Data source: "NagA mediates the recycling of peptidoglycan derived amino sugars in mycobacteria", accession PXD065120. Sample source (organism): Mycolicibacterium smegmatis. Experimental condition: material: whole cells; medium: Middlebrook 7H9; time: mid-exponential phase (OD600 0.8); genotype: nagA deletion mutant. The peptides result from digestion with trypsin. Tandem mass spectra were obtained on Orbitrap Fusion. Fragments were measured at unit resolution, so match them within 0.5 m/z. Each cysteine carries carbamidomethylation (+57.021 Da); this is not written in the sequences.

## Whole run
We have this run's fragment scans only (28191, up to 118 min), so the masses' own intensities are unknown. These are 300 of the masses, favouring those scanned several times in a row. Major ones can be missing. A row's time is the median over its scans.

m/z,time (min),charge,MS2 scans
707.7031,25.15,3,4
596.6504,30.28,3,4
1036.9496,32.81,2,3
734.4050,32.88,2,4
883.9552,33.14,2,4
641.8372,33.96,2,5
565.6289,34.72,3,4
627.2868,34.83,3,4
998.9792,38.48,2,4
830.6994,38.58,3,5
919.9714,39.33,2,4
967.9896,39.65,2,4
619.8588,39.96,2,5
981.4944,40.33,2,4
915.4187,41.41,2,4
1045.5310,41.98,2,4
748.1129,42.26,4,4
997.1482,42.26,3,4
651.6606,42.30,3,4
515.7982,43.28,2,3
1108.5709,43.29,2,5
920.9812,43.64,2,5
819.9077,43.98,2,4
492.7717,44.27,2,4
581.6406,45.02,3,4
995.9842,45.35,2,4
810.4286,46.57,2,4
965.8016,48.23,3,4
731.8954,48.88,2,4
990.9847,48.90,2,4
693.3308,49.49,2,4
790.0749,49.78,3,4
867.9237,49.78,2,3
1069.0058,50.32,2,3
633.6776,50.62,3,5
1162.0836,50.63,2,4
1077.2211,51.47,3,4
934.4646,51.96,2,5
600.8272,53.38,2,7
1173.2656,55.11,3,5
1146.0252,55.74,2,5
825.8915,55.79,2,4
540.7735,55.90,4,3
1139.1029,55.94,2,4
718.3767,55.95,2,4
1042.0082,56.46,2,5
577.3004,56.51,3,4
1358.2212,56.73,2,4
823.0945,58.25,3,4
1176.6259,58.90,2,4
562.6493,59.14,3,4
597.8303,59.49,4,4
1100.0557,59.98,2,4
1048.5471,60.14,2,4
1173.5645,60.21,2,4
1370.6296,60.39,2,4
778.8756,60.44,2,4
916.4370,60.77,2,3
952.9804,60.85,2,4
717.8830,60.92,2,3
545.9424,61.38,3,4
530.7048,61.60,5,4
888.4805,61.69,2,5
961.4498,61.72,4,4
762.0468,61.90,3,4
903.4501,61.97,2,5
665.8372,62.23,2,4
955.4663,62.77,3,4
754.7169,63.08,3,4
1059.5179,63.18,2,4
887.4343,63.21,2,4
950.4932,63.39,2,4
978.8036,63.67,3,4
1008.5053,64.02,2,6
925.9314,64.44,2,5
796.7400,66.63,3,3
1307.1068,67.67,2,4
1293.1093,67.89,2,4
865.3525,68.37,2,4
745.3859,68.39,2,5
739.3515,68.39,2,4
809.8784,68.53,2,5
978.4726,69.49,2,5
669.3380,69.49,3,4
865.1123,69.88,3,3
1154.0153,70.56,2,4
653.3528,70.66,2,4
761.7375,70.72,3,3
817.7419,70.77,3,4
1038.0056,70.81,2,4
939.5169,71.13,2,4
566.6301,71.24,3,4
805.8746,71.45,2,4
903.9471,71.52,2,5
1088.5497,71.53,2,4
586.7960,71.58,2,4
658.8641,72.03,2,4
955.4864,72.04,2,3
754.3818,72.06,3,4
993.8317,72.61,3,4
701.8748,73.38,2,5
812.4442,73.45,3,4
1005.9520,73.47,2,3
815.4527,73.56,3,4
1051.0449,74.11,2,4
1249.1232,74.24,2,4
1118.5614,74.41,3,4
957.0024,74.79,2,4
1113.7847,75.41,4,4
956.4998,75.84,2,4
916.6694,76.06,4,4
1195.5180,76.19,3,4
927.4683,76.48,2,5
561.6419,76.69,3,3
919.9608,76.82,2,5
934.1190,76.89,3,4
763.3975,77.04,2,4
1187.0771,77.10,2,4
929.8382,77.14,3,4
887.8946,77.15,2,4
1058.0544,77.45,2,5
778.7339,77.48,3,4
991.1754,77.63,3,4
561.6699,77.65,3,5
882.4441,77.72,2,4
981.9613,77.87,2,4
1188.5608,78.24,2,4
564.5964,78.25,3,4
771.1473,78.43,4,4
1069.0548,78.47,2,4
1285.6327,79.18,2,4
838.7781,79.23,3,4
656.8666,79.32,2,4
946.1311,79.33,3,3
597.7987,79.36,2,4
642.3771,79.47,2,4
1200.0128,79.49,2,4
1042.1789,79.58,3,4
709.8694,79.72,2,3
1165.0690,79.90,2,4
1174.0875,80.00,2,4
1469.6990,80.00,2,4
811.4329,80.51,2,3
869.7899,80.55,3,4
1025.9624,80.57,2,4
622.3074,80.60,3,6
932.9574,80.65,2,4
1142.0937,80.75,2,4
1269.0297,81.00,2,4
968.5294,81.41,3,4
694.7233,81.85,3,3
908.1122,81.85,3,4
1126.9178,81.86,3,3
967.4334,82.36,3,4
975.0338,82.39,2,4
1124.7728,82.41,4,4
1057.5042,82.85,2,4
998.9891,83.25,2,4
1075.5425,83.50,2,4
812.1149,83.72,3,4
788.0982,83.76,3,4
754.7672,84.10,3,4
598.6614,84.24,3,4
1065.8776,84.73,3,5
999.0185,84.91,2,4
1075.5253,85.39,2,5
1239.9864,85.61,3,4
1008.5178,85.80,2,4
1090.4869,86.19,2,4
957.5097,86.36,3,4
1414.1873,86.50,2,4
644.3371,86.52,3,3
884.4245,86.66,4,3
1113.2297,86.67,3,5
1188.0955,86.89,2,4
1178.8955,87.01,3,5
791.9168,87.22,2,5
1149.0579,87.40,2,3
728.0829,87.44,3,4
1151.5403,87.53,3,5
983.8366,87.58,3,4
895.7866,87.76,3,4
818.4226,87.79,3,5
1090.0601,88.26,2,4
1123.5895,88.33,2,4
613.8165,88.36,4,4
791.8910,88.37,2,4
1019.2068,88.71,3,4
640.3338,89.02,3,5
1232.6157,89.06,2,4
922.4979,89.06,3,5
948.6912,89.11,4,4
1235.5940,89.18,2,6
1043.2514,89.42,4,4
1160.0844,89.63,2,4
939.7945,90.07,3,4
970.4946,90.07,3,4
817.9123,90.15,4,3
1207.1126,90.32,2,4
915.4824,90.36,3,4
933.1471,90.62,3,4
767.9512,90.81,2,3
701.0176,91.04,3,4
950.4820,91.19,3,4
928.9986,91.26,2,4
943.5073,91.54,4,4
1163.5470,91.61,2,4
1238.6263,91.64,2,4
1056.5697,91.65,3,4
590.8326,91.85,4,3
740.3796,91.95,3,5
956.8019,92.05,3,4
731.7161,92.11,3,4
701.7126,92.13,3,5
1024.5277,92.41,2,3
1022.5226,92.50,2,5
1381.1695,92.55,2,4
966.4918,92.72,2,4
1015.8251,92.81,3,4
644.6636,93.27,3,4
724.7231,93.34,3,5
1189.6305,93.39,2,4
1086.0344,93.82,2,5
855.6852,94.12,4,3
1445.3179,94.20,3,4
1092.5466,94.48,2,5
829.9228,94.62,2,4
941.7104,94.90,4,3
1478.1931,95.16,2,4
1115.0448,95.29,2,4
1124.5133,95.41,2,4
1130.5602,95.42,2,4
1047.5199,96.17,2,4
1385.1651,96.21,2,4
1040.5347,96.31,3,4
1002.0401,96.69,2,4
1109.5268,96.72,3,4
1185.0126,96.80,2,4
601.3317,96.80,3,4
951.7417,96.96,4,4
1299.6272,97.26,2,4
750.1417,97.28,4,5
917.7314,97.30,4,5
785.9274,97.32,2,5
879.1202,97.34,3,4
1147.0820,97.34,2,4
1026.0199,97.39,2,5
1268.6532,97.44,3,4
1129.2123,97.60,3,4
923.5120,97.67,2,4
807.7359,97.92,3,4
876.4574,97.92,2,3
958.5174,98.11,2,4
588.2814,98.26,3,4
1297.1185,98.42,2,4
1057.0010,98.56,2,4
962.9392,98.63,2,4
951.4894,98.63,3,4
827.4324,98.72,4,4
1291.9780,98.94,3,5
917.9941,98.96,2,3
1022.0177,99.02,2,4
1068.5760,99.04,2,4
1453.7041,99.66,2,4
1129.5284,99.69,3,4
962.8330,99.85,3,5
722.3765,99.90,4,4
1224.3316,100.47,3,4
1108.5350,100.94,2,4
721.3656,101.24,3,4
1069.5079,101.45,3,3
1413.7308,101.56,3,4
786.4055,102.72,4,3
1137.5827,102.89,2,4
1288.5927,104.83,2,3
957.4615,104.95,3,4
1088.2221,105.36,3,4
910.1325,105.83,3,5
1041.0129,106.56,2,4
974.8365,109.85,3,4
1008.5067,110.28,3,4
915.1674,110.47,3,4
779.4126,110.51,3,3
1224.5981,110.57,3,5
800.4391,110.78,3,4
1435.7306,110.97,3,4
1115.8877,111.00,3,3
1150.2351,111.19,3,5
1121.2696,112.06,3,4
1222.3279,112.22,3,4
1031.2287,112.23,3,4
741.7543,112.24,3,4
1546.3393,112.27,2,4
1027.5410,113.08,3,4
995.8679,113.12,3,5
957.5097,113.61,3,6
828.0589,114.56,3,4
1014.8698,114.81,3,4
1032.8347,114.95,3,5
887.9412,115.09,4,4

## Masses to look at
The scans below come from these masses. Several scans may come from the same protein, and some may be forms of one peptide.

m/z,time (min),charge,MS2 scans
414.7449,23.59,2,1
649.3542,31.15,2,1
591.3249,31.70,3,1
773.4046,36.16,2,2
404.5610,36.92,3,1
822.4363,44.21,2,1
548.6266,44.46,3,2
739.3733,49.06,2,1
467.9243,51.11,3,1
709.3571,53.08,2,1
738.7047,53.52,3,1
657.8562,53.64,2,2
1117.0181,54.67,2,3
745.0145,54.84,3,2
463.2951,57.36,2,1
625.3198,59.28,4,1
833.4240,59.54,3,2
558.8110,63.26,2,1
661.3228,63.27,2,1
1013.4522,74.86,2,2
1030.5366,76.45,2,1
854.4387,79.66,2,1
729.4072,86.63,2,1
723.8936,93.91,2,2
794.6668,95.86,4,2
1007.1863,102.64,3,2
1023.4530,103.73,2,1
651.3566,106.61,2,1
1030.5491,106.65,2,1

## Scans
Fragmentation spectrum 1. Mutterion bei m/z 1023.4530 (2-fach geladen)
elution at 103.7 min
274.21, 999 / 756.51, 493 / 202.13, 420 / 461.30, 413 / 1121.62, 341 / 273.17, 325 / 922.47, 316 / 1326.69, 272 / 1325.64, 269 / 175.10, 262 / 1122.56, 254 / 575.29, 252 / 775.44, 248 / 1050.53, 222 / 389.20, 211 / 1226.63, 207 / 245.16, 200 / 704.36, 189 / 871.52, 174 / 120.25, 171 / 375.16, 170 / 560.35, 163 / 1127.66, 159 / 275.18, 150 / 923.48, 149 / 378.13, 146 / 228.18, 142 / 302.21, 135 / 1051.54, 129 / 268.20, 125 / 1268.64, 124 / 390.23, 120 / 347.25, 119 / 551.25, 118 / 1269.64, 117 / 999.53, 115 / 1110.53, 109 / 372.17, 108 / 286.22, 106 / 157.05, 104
Ion assignments:
120.25	immonium F
157.05	y1-H2O
175.10	y1
202.13	b3
245.16	a4
273.17	b4
274.21	y2
372.17	y3-NH3
389.20	y3
575.29	y4
704.36	y5
756.51	y13 2+
775.44	y6
922.47	y7
923.48	y7 iso1
1050.53	y8
1051.54	y8 iso1
1121.62	y9
1122.56	y9 iso1
1268.64	y10
1269.64	y10 iso1
1325.64	y11
1326.69	y11 iso1
Likeliest peptide: SGGAFDDAGFAQFAEWDVR (99%)

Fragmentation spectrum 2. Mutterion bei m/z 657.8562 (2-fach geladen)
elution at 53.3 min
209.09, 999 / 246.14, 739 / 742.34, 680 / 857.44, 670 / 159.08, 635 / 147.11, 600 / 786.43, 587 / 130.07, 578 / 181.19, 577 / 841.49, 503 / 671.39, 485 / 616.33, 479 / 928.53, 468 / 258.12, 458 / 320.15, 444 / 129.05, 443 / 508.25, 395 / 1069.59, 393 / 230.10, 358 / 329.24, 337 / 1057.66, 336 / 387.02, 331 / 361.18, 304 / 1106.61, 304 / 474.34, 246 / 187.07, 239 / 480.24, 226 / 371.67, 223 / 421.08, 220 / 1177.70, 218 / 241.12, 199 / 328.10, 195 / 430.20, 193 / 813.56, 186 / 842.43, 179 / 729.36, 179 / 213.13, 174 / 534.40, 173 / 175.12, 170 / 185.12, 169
Ion assignments:
129.05	y1-H2O
147.11	y1
181.19	a2
209.09	b2
246.14	y2
320.15	b3-H2O
361.18	y3
371.67	b7 2+
474.34	y4
480.24	a5
508.25	b5
671.39	b6
742.34	b7
841.49	b8
842.43	b8 iso1
1069.59	b10
1106.61	y10
1177.70	y11
Likeliest peptide: HAEGIYAVIDVK (99%)

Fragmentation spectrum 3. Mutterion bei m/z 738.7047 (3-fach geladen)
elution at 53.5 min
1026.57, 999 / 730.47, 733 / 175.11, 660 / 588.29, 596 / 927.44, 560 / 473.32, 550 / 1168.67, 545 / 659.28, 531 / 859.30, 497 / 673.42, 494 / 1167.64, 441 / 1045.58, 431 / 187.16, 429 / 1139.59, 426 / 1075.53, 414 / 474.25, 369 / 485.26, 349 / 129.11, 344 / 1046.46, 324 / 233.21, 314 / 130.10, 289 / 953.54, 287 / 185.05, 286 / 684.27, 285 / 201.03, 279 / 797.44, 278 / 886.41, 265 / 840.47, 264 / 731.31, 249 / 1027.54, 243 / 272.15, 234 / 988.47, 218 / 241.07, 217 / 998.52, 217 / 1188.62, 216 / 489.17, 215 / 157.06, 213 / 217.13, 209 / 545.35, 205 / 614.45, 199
Ion assignments:
157.06	y1-H2O or a2
175.11	y1
185.05	b2
473.32	y4
588.29	y5
659.28	y6
730.47	y7
731.31	y7 iso1
840.47	b8
859.30	y8
927.44	b9
988.47	y9
998.52	a10
1026.57	b10
1027.54	b10 iso1
1075.53	y10
1139.59	b11
1188.62	y11
Likeliest peptide: LAEARPSDSVLSEEAADNLAR (99%)

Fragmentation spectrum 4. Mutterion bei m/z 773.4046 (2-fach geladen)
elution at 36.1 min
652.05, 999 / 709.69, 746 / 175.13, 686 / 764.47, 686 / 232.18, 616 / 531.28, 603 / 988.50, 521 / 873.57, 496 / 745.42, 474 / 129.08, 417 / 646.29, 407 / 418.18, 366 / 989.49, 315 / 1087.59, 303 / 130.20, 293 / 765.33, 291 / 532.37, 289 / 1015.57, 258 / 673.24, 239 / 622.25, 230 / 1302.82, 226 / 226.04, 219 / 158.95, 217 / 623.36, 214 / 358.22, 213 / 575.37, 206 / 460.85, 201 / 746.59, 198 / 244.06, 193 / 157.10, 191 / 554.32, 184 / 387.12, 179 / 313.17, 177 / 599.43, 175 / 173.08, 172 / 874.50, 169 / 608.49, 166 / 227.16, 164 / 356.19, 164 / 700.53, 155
Ion assignments:
157.10	y1-H2O
175.13	y1
226.04	b2-H2O
232.18	y2
244.06	b2
358.22	b4
418.18	y3
531.28	y4
532.37	y4 iso1
646.29	y5
652.05	y12 2+
673.24	b7
700.53	y13-H2O 2+
709.69	y13 2+
745.42	y6
746.59	y6 iso1
764.47	precursor-H2O 2+
873.57	y7
874.50	y7 iso1
988.50	y8
989.49	y8 iso1
1015.57	b10
1087.59	y9
1302.82	y12
Likeliest peptide: KDGGTVDKVDIWGR (99%)

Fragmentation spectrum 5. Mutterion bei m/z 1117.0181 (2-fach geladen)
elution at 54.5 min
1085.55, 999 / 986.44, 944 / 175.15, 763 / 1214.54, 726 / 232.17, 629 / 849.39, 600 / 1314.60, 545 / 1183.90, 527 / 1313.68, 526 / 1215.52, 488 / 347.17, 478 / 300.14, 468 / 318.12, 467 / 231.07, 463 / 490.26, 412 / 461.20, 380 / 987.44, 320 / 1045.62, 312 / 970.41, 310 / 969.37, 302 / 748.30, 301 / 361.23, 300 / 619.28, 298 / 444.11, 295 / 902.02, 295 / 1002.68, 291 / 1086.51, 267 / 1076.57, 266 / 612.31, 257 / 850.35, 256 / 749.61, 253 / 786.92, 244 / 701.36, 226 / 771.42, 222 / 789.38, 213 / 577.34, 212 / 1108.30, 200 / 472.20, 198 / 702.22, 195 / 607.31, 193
Ion assignments:
175.15	y1
231.07	b2
300.14	b3-H2O
318.12	b3
361.23	y3
472.20	y4-H2O
490.26	y4
607.31	a6
619.28	y5
748.30	y6
749.61	y13 2+
789.38	b8-H2O
849.39	y7
850.35	y7 iso1
902.02	y16 2+
969.37	y8-NH3
986.44	y8
987.44	y8 iso1
1085.55	y9
1086.51	y9 iso1
1108.30	precursor-H2O 2+
1214.54	y10
1215.52	y10 iso1
1313.68	y11
1314.60	y11 iso1
Likeliest peptide: TESLGM[+15.9949]TALVEVHTEEEADR (99%)

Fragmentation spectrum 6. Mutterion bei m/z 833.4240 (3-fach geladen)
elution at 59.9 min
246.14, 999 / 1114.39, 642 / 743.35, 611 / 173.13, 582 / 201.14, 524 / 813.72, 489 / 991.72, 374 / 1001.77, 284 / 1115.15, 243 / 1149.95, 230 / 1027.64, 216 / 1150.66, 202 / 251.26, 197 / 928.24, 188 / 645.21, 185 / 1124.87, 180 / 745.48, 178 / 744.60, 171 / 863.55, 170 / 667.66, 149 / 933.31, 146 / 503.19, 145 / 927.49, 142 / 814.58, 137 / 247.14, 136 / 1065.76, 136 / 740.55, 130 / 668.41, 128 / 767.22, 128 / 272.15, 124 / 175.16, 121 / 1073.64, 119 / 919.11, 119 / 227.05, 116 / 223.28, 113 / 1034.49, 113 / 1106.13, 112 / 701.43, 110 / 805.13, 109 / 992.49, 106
Ion assignments:
173.13	a2
175.16	y1
201.14	b2
246.14	y2
272.15	b3
645.21	b6 or y11 2+
667.66	y17 3+
701.43	y12 2+
743.35	y19 3+
813.72	y14 2+
927.49	y16 2+
1065.76	y18 2+
1114.39	y19 2+
1149.95	y20 2+
Likeliest peptide: TVAPEFEVHSLHGYFLRPGDAR (90%)

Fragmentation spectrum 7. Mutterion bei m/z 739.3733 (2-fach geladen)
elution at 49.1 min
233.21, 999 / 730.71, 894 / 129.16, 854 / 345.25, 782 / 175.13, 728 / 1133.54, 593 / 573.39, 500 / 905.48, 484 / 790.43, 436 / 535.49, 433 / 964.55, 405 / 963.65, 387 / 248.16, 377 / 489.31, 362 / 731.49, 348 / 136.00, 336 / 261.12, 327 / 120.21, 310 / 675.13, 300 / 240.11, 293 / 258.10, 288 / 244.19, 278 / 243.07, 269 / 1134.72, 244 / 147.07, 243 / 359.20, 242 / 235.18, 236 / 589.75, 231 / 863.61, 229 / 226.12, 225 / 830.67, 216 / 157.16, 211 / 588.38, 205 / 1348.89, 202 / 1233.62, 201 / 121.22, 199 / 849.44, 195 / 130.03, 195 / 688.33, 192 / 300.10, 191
Ion assignments:
120.21	immonium F
129.16	a1
157.16	y1-H2O
175.13	y1
345.25	y3
573.39	y5
688.33	y6
730.71	precursor-H2O 2+
790.43	b7
905.48	b8
1133.54	b10
1134.72	b10 iso1
Likeliest peptide: RFNGSLDDLDAVR (90%)

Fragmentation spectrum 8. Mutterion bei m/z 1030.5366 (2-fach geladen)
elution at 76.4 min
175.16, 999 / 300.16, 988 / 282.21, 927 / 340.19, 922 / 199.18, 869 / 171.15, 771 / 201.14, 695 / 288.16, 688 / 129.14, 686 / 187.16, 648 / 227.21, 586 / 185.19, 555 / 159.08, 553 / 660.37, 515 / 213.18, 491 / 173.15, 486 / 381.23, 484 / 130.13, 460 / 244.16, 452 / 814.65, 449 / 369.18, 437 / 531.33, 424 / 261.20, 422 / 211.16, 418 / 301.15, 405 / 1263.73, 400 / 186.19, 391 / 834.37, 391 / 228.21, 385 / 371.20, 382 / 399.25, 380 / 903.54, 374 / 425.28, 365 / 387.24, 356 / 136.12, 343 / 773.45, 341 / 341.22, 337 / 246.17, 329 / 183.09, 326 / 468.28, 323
Ion assignments:
129.14	y1-H2O
159.08	immonium W
171.15	a2
199.18	b2
261.20	y2
282.21	b3-H2O
300.16	b3
381.23	b4-H2O
399.25	b4
468.28	b5-H2O
660.37	y6
773.45	y7
1263.73	y12
Likeliest peptide: VVTVSPDVSSTTNLGGWVNK (90%)

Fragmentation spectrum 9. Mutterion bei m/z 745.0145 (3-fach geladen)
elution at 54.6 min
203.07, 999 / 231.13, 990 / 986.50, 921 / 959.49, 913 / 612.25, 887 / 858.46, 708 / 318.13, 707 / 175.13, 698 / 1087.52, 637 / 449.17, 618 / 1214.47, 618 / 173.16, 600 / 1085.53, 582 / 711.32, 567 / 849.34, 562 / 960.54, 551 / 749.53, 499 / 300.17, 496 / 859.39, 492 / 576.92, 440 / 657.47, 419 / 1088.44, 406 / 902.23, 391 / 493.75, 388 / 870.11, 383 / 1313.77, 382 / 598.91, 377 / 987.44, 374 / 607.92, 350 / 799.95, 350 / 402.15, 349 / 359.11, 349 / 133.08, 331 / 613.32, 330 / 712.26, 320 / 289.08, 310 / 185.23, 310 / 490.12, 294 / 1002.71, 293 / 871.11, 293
Same neutral mass as scan 5, at another charge and at about the same time. Shared peaks include scan 5's y1, y4, y7, y8, y9, y10, y13 2+ and y16 2+.
Ion assignments:
175.13	y1
203.07	a2
231.13	b2
300.17	b3-H2O
318.13	b3
490.12	y4
493.75	y8 2+
607.92	y10 2+
657.47	y11 2+
711.32	y19 3+
749.53	y13 2+
799.95	y14 2+
849.34	y7
902.23	y16 2+
986.50	y8
987.44	y8 iso1
1085.53	y9
1214.47	y10
Likeliest peptide: TESLGM[+15.9949]TALVEVHTEEEADR (99%)

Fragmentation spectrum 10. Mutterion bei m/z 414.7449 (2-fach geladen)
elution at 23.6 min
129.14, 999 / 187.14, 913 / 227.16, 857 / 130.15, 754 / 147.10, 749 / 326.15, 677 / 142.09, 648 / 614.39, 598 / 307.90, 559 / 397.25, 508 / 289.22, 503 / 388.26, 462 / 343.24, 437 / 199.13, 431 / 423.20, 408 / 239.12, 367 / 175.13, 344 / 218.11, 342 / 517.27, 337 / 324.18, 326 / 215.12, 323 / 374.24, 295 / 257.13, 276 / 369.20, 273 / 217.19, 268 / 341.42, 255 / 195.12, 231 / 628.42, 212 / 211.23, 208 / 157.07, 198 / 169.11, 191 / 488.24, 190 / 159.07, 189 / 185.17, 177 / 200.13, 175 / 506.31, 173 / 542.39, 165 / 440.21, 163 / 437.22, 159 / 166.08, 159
Ion assignments:
129.14	y1-H2O
147.10	y1
187.14	a2
215.12	b2
218.11	y2
289.22	y3
307.90	y6 2+
388.26	y4
423.20	b4-H2O
517.27	y5
614.39	y6
Likeliest peptide: ITPEVAAK (99%)

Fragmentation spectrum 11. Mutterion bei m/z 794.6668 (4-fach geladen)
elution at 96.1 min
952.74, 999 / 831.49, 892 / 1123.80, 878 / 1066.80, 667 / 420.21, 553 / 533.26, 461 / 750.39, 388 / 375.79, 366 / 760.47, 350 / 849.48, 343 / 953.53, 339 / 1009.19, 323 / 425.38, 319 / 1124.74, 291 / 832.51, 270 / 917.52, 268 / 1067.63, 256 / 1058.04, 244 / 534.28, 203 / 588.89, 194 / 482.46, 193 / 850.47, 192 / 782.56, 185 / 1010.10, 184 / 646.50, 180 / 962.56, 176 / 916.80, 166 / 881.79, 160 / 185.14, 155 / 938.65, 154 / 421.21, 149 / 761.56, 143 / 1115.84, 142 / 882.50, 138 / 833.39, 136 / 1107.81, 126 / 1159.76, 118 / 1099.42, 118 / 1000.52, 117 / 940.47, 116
Ion assignments:
375.79	b6 2+
420.21	y4
421.21	y4 iso1
425.38	b7 2+
533.26	y5
534.28	y5 iso1
588.89	b10 2+
646.50	y6
750.39	b6
760.47	y7
761.56	y7 iso1
782.56	b21 3+
831.49	y8
832.51	y8 iso1
849.48	b7
850.47	b7 iso1
881.79	b15 2+ or b24 3+
916.80	b16 2+
938.65	b26 3+
952.74	b17 2+
962.56	b8
1009.19	b18 2+
1066.80	b19 2+
1107.81	y21 2+
1123.80	b20 2+
1159.76	y11
Likeliest peptide: RHEVLDVIVDAEDRNAAIDNVANLLGTSR (99%)

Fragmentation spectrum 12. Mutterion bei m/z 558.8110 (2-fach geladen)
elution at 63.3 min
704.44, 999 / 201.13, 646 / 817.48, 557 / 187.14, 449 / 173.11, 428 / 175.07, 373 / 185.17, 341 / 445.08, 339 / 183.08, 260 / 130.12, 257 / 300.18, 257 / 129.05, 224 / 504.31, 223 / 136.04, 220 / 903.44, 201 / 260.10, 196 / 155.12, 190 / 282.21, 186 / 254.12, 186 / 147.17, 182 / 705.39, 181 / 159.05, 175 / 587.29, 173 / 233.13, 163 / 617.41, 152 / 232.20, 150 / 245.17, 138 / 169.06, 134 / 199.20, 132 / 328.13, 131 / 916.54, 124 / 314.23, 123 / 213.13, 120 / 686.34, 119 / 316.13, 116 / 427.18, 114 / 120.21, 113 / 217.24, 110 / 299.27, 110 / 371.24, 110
Ion assignments:
129.05	y1-H2O
130.12	y1-NH3
147.17	y1
173.11	a2
183.08	b2-H2O
201.13	b2
260.10	y2
282.21	b3-H2O
300.18	b3
371.24	y3-H2O
504.31	y4
617.41	y5
704.44	y6
705.39	y6 iso1
817.48	y7
916.54	y8
Likeliest peptide: EAVISLDEIK (99%)

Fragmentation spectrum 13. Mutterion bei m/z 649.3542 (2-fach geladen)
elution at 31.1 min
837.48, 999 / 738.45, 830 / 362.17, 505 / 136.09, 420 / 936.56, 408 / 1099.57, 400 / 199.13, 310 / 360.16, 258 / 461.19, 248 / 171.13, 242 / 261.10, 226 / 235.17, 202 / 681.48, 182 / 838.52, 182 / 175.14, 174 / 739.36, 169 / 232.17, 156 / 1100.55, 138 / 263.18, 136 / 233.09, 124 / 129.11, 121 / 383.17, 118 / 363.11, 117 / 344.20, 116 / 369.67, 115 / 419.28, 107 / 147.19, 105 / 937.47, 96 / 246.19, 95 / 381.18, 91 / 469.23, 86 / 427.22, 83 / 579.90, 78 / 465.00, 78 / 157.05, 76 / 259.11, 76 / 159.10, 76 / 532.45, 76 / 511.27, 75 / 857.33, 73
Ion assignments:
136.09	immonium Y
157.05	y1-H2O
171.13	a2
175.14	y1
199.13	b2
246.19	y2
344.20	b3-H2O
362.17	b3
363.11	b3 iso1
369.67	y7 2+
383.17	y3
419.28	y8 2+
461.19	b4
511.27	y4
532.45	a5
681.48	y6
738.45	y7
739.36	y7 iso1
837.48	y8
838.52	y8 iso1
936.56	y9
937.47	y9 iso1
1099.57	y10
1100.55	y10 iso1
Likeliest peptide: TPYVVGGLQHAR (99%)

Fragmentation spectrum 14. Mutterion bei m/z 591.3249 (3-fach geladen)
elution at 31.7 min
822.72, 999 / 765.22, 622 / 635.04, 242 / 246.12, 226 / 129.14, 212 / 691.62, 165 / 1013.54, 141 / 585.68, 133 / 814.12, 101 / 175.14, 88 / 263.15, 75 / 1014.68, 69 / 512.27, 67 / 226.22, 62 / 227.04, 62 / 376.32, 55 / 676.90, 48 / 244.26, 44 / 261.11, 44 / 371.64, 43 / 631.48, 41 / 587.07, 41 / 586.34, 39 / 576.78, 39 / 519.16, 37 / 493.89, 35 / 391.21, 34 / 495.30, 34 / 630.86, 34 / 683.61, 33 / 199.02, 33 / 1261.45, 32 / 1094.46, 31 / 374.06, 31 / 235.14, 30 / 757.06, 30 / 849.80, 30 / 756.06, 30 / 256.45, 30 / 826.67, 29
Ion assignments:
175.14	y1
226.22	b2-H2O
244.26	b2
246.12	y2
391.21	b3
495.30	y4-NH3
512.27	y4
586.34	b5-NH3
630.86	b10 2+
635.04	y10 2+
691.62	y11 2+
765.22	y12 2+
814.12	y13-NH3 2+
822.72	y13 2+
1013.54	y8
1014.68	y8 iso1
Likeliest peptide: KDFIVRPYQIHEAR (99%)

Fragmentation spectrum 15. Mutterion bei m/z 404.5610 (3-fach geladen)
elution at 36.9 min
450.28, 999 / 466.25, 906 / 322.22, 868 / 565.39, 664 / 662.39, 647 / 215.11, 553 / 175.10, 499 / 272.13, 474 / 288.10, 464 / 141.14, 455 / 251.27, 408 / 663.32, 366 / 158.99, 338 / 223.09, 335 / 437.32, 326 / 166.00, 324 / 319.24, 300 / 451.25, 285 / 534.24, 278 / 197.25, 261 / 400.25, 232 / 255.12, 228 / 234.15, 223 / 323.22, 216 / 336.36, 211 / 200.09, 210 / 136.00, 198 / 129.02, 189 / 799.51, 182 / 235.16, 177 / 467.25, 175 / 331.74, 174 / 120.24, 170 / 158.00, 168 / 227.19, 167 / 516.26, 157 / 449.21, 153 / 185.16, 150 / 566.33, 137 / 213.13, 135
Ion assignments:
120.24	immonium F
158.99	immonium W
272.13	a2
331.74	y5 2+
400.25	y6 2+
450.28	y3
451.25	y3 iso1
565.39	y4
566.33	y4 iso1
662.39	y5
663.32	y5 iso1
799.51	y6
Likeliest peptide: IWIHPDFRK (98%)

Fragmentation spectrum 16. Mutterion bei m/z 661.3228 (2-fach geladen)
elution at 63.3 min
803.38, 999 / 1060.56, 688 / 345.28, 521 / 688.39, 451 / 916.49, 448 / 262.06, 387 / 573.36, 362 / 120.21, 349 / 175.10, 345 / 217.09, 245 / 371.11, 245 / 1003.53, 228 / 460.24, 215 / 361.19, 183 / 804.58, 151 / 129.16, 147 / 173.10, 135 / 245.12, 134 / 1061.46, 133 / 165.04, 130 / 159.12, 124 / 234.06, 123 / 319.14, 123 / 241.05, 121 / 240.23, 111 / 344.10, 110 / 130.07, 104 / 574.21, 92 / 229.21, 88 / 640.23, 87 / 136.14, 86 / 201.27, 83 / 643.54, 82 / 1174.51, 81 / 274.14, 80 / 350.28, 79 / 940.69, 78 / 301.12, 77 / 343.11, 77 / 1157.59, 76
Compared with scan 7, this peptide measures about 156.10 Da lighter. The peaks in common include scan 7's y1, y3, y5 and y6.
Ion assignments:
175.10	y1
234.06	a2
245.12	b2-NH3
262.06	b2
274.14	y2
301.12	b3-H2O
319.14	b3
345.28	y3
460.24	y4
573.36	y5
574.21	y5 iso1
688.39	y6
803.38	y7
916.49	y8
1003.53	y9
1060.56	y10
1061.46	y10 iso1
1157.59	y11-NH3
1174.51	y11
Likeliest peptide: FNGSLDDLDAVR (99%)

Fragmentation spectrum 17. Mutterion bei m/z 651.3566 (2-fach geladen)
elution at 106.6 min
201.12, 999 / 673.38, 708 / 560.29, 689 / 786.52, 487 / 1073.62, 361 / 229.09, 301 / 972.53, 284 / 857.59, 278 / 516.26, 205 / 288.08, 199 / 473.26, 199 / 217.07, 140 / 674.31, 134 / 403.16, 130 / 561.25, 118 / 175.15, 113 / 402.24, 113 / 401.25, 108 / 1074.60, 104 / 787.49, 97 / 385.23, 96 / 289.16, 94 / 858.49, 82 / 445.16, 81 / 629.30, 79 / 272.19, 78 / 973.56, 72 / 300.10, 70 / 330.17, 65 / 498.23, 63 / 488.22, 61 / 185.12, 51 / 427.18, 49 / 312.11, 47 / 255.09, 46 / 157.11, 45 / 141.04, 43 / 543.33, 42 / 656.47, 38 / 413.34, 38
Ion assignments:
157.11	y1-H2O
175.15	y1
201.12	a2
229.09	b2
272.19	y2-NH3
289.16	y2
312.11	b3-H2O
330.17	b3
385.23	y3-NH3
402.24	y3
427.18	b4-H2O
445.16	b4
473.26	y4
488.22	a5
498.23	b5-H2O
516.26	b5
543.33	y5-NH3
560.29	y5
561.25	y5 iso1
629.30	b6
656.47	y6-NH3
673.38	y6
674.31	y6 iso1
786.52	y7
787.49	y7 iso1
857.59	y8
858.49	y8 iso1
972.53	y9
973.56	y9 iso1
1073.62	y10
1074.60	y10 iso1
Likeliest peptide: DITDALLSALNR (99%)

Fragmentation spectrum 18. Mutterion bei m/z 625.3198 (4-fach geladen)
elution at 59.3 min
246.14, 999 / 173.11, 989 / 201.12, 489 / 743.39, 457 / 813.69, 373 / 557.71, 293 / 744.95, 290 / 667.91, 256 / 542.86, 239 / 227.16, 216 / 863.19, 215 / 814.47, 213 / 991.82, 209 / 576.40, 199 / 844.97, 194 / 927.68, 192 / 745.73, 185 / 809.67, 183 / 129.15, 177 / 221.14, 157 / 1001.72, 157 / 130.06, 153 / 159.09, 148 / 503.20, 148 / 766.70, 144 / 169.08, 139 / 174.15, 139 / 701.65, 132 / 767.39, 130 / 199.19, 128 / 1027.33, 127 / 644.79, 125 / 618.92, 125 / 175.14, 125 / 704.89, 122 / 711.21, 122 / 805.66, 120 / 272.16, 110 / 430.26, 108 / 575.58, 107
The same neutral mass as scan 6, in a different charge state. Recurring here: that scan's b2, b3, y2, y12 2+, y14 2+, y16 2+, y17 3+ and y19 3+.
Ion assignments:
173.11	a2
201.12	b2
246.14	y2
272.16	b3
542.86	y14 3+
576.40	y10 2+
618.92	y16 3+
644.79	y11 2+
667.91	y17 3+
701.65	y12 2+
743.39	y19 3+
744.95	y13 2+
767.39	y7-NH3
813.69	y14 2+
863.19	y15 2+
927.68	y16 2+
Likeliest peptide: TVAPEFEVHSLHGYFLRPGDAR (99%)

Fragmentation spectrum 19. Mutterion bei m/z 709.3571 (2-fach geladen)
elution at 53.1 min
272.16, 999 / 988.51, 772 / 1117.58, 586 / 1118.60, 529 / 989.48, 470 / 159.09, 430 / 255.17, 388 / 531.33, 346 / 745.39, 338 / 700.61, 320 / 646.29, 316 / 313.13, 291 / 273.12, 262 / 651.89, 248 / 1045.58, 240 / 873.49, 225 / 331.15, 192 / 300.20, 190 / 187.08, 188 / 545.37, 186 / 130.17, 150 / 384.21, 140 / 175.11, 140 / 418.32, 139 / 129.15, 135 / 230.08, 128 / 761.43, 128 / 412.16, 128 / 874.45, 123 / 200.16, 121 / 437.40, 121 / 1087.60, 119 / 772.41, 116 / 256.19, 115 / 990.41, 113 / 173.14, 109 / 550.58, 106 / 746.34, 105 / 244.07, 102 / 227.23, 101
Against scan 4, the neutral mass is about 128.10 Da lighter. Recurring here: that scan's y3, y4, y5, y6, y7, y8, y9 and y12 2+. Moved by the same mass: that scan's b4 to 230.08 (b3 here).
Ion assignments:
159.09	immonium W
173.14	b2
175.11	y1
230.08	b3
313.13	b4-H2O
331.15	b4
412.16	b5-H2O
418.32	y3
437.40	y7 2+
531.33	y4
646.29	y5
651.89	y12 2+
700.61	precursor-H2O 2+
745.39	y6
746.34	y6 iso1
772.41	b8
873.49	y7
874.45	y7 iso1
988.51	y8
989.48	y8 iso1
1087.60	y9
Likeliest peptide: DGGTVDKVDIWGR (99%)

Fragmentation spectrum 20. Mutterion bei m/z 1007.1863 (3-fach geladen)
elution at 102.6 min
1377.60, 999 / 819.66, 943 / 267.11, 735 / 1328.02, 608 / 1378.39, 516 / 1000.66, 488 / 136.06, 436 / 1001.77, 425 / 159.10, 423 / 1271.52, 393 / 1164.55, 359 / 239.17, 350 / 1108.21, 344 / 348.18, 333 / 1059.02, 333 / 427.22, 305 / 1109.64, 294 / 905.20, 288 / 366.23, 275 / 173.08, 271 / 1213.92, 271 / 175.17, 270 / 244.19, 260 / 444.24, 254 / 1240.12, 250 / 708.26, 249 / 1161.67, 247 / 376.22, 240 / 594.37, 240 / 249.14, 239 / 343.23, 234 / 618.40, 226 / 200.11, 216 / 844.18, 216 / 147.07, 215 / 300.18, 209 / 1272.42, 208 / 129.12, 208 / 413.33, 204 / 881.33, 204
Ion assignments:
175.17	y1
239.17	a2
244.19	y2-H2O
249.14	b2-H2O
267.11	b2
348.18	b3-H2O
366.23	b3
594.37	b5
708.26	y14 2+
1000.66	y19 2+
1164.55	y22 2+
1213.92	y23 2+
1271.52	y24 2+
1328.02	y25 2+
1377.60	y26 2+
Likeliest peptide: HEVLDVIVDAEDRNAAIDNVANLLGTSR (90%)

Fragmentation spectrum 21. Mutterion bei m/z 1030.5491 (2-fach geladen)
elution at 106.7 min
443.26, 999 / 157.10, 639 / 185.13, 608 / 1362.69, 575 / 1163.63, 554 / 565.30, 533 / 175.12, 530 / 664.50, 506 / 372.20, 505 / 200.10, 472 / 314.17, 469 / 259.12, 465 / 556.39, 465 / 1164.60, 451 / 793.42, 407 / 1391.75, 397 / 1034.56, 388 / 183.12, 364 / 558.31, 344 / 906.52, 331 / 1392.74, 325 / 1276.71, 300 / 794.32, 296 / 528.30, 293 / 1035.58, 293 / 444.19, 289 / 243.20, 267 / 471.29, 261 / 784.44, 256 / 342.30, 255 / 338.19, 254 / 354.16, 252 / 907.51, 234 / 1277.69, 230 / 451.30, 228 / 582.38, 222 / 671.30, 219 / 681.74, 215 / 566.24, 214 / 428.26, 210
Ion assignments:
157.10	a2
175.12	y1
185.13	b2
314.17	b3
338.19	y2
443.26	b4
444.19	b4 iso1
451.30	y3
528.30	a5
556.39	b5
565.30	y4
566.24	y4 iso1
582.38	y9 2+
664.50	y5
784.44	b7
793.42	y6
906.52	y7
907.51	y7 iso1
1034.56	y8
1035.58	y8 iso1
1163.63	y9
1164.60	y9 iso1
1276.71	y10
1277.69	y10 iso1
1391.75	y11
1392.74	y11 iso1
Likeliest peptide: AIEEILDLEQLEVNIYR (99%)

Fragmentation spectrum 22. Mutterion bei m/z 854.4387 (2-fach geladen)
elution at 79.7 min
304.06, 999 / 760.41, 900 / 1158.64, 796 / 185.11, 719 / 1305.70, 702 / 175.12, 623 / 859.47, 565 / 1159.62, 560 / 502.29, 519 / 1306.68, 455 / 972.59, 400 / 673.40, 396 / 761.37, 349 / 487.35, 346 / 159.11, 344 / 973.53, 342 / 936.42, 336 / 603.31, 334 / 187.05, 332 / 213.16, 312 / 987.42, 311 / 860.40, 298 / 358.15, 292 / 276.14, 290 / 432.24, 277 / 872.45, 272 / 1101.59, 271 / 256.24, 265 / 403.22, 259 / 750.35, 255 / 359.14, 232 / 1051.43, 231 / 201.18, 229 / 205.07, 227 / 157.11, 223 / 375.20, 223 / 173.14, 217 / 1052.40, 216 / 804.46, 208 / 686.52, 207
Ion assignments:
157.11	b2
175.12	y1
256.24	y2-H2O
276.14	a3
304.06	b3
375.20	a4
403.22	b4
487.35	y4
673.40	y6
760.41	y7
761.37	y7 iso1
859.47	y8
860.40	y8 iso1
972.59	y9
1101.59	y10
1158.64	y11
1159.62	y11 iso1
1305.70	y12
1306.68	y12 iso1
Likeliest peptide: VGM[+15.9949]VFGELVSGEVNVR (99%)

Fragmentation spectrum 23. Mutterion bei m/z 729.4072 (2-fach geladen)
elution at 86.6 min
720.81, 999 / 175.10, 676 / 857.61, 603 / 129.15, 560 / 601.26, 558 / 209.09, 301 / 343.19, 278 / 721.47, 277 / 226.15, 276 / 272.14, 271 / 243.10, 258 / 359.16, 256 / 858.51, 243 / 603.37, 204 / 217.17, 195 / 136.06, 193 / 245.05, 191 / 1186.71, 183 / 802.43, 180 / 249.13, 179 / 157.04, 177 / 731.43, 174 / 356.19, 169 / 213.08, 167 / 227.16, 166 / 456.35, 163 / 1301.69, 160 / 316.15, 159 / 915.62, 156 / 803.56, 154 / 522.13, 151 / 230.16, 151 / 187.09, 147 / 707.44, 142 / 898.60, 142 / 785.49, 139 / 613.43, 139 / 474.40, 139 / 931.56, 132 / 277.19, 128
Against scan 17, the neutral mass is about 156.10 Da heavier. The peaks in common include scan 17's y1 and y8. Moved by the same mass: that scan's b4 to 601.26 (b5 here), b6 to 785.49 (b7 here).
Ion assignments:
129.15	a1
157.04	y1-H2O
175.10	y1
272.14	b2
456.35	y4-NH3
601.26	b5
720.81	precursor-H2O 2+
785.49	b7
857.61	y8
858.51	y8 iso1
898.60	b8
1186.71	y11
1301.69	y12
Likeliest peptide: RDITDALLSALNR (99%)

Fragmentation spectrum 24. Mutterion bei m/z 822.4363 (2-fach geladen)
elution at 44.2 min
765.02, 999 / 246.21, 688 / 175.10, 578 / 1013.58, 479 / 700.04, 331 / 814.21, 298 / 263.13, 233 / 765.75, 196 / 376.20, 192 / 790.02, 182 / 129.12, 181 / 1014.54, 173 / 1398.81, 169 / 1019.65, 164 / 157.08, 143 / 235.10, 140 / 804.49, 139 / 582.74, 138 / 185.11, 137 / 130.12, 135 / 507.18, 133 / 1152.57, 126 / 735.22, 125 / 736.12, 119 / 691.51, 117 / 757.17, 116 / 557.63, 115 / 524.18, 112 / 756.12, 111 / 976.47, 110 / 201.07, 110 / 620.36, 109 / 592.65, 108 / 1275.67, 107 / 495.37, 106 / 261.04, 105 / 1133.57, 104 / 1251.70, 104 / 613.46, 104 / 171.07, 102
Relative to scan 14, this peptide measures about 128.09 Da lighter. Recurring here: that scan's y1, y2, y8, y11 2+ and y12 2+. Shifted by that mass: that scan's b3 to 263.13 (b2 here).
Ion assignments:
157.08	y1-H2O
175.10	y1
235.10	a2
246.21	y2
263.13	b2
376.20	b3
495.37	y4-NH3
613.46	b5-H2O
691.51	y11 2+
700.04	b11 2+
756.12	y12-H2O 2+
765.02	y12 2+
1013.58	y8
1014.54	y8 iso1
1019.65	b8
1152.57	y9-NH3
1251.70	b10-H2O or y10-NH3
1398.81	b11
Likeliest peptide: DFIVRPYQIHEAR (99%)

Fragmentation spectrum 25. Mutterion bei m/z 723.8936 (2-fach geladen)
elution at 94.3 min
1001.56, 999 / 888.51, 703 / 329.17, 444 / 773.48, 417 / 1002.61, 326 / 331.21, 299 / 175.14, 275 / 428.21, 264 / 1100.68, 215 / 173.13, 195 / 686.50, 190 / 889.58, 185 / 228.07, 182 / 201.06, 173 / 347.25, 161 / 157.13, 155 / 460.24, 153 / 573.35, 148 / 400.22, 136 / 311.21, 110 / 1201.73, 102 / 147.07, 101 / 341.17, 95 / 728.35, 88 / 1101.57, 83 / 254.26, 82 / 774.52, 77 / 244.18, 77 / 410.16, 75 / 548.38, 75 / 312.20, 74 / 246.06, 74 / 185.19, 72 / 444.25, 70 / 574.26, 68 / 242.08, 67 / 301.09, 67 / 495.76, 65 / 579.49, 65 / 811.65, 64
Ion assignments:
147.07	a2
157.13	b2-H2O or y1-H2O
175.14	b2 or y1
228.07	b3-H2O
246.06	b3
329.17	b4-H2O
331.21	y3
347.25	b4
428.21	b5-H2O
460.24	y4
573.35	y5
574.26	y5 iso1
686.50	y6
773.48	y7
774.52	y7 iso1
888.51	y8
889.58	y8 iso1
1001.56	y9
1002.61	y9 iso1
1100.68	y10
1101.57	y10 iso1
1201.73	y11
Likeliest peptide: SSATVLDSIIEGVR (99%)

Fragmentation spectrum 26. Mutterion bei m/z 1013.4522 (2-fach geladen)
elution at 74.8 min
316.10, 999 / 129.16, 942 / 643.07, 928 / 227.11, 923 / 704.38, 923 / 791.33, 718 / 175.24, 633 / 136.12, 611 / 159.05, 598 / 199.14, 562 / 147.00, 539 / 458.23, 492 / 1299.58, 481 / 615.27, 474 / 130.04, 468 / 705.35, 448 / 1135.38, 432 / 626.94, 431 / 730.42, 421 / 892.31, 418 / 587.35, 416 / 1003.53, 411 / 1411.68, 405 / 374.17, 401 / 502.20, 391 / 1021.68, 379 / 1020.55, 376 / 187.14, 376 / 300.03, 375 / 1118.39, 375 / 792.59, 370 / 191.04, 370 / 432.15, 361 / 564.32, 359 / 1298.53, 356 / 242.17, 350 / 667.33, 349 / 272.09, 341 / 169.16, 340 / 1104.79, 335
Ion assignments:
136.12	immonium Y
175.24	y1
187.14	b2
316.10	b3
502.20	b4
615.27	b5
704.38	y7
705.35	y7 iso1
791.33	y8
892.31	y9
1020.55	y10
1135.38	y11
1298.53	y12
1411.68	y13
Likeliest peptide: ADEWLLYDQTSPSACGGR (99%)

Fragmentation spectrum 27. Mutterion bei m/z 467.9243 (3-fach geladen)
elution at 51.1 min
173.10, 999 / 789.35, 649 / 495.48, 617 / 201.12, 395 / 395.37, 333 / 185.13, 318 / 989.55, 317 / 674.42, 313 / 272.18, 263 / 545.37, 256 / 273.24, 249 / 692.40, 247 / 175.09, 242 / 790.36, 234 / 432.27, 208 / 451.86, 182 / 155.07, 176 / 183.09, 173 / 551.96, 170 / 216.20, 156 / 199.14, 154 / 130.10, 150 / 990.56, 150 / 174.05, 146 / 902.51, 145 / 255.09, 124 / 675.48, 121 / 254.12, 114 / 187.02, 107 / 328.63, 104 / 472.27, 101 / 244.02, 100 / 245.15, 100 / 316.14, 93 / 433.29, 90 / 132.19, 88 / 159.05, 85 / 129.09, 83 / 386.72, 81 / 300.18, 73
Compared with scan 12, this peptide measures about 285.14 Da heavier. The peaks in common include scan 12's b2 and b3. Moved by the same mass: that scan's y1 to 432.27 (y3 here), y2 to 545.37 (y4 here), y4 to 789.35 (y6 here), y5 to 902.51 (y7 here), y6 to 989.55 (y8 here).
Ion assignments:
173.10	a2
175.09	y1
183.09	b2-H2O
201.12	b2
272.18	a3
300.18	b3
395.37	y6 2+
432.27	y3
451.86	y7 2+
472.27	a5
495.48	y8 2+
545.37	y4
551.96	y9 2+
674.42	y5
675.48	y5 iso1
789.35	y6
790.36	y6 iso1
902.51	y7
989.55	y8
990.56	y8 iso1
Likeliest peptide: EAVISLDEIKER (99%)

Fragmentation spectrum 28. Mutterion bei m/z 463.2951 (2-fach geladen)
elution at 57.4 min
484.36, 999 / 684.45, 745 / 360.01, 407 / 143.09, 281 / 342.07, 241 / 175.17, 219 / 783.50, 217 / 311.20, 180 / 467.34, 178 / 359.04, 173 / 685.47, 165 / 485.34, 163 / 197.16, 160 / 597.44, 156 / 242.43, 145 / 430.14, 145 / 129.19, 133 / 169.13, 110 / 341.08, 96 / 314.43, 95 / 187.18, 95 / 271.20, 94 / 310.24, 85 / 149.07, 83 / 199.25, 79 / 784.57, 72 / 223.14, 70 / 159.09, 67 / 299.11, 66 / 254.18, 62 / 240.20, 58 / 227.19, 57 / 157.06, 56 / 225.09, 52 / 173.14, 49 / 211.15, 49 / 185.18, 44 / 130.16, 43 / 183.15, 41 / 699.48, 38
Ion assignments:
143.09	b2
157.06	y1-H2O
175.17	y1
271.20	y2-NH3
311.20	b4-H2O
467.34	y4-NH3
484.36	y4
485.34	y4 iso1
597.44	y5
684.45	y6
685.47	y6 iso1
783.50	y7
784.57	y7 iso1
Likeliest peptide: AAVSIPVLR (99%)

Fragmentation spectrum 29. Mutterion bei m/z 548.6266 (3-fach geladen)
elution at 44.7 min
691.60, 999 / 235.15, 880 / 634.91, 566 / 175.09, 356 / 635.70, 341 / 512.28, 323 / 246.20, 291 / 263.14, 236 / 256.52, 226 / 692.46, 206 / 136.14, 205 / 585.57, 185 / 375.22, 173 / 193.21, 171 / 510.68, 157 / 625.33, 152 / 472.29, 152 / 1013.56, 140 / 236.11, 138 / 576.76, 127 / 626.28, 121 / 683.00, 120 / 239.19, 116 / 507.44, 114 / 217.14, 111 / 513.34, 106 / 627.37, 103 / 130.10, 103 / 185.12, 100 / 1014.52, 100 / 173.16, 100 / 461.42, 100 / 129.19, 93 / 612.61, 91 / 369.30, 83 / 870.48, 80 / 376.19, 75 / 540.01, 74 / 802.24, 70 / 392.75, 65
Same neutral mass as scan 24, in a different charge state and at about the same time. The peaks in common include scan 24's b2, b3, y1, y2, y8 and y11 2+.
Ion assignments:
136.14	immonium Y
175.09	y1
235.15	a2
246.20	y2
263.14	b2
375.22	y3
376.19	b3
507.44	y8 2+
510.68	b8 2+ or y12 3+
512.28	y4
513.34	y4 iso1
585.57	y9 2+
625.33	y5
634.91	y10 2+
691.60	y11 2+
1013.56	y8
1014.52	y8 iso1
Likeliest peptide: DFIVRPYQIHEAR (99%)

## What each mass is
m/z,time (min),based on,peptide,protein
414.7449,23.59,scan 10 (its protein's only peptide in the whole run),ITPEVAAK,mftC (rests on one peptide)
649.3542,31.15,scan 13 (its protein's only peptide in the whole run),TPYVVGGLQHAR,murQ (rests on one peptide)
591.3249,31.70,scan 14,KDFIVRPYQIHEAR,trpC
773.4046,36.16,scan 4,KDGGTVDKVDIWGR,rpsF
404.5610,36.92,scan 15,IWIHPDFRK,N-acetyltransferase domain-containing protein (A0R6I9)
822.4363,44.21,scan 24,DFIVRPYQIHEAR,trpC
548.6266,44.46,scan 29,DFIVRPYQIHEAR,trpC
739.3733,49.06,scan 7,RFNGSLDDLDAVR,trpC
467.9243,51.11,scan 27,EAVISLDEIKER,trpC
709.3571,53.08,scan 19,DGGTVDKVDIWGR,rpsF
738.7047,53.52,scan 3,LAEARPSDSVLSEEAADNLAR,cysQ
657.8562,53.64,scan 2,HAEGIYAVIDVK,rpsF
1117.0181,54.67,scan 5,TESLGM[+15.9949]TALVEVHTEEEADR,trpC
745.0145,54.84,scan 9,TESLGM[+15.9949]TALVEVHTEEEADR,trpC
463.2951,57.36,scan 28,AAVSIPVLR,trpC
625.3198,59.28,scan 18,TVAPEFEVHSLHGYFLRPGDAR,tesB
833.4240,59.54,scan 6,TVAPEFEVHSLHGYFLRPGDAR,tesB
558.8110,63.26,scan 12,EAVISLDEIK,trpC
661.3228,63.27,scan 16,FNGSLDDLDAVR,trpC
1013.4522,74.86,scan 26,ADEWLLYDQTSPSACGGR,tesB
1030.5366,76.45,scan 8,VVTVSPDVSSTTNLGGWVNK,Pyruvate dehydrogenase E1 component (I7FJH0)
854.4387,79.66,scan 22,VGM[+15.9949]VFGELVSGEVNVR,N-acetyltransferase domain-containing protein (A0R6I9)
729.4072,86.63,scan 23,RDITDALLSALNR,N-acetyltransferase domain-containing protein (A0R6I9)
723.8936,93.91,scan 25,SSATVLDSIIEGVR,trpC
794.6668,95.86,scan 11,RHEVLDVIVDAEDRNAAIDNVANLLGTSR,N-acetyltransferase domain-containing protein (A0R6I9)
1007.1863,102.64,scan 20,HEVLDVIVDAEDRNAAIDNVANLLGTSR,N-acetyltransferase domain-containing protein (A0R6I9)
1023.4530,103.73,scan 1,SGGAFDDAGFAQFAEWDVR,tesB
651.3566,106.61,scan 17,DITDALLSALNR,N-acetyltransferase domain-containing protein (A0R6I9)
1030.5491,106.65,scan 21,AIEEILDLEQLEVNIYR,tesB

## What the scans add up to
- Scans 1, 6, 18, 21 and 26: 4 peptides of Acyl-CoA thioesterase 2 (tesB, A0QWG9). These scans cover residues 2-18, 48-69, 133-151 and 229-246 of its 283 residues.
- Scans 2, 4 and 19: 3 peptides of Small ribosomal subunit protein bS6 (rpsF, A0R7F9). These scans cover residues 26-39 and 49-60 of its 90 residues.
- Scans 5, 7, 9, 12, 14, 16, 24, 25, 27, 28 and 29: 9 peptides of Indole-3-glycerol phosphate synthase (trpC, A0QX95). These scans cover residues 2-15, 22-33, 97-132 and 158-177 of its 272 residues.
- Scans 11, 15, 17, 20, 22 and 23: 6 peptides of N-acetyltransferase domain-containing protein (MSMEG_6565, A0R6I9). These scans cover residues 18-59 and 170-194 of its 229 residues.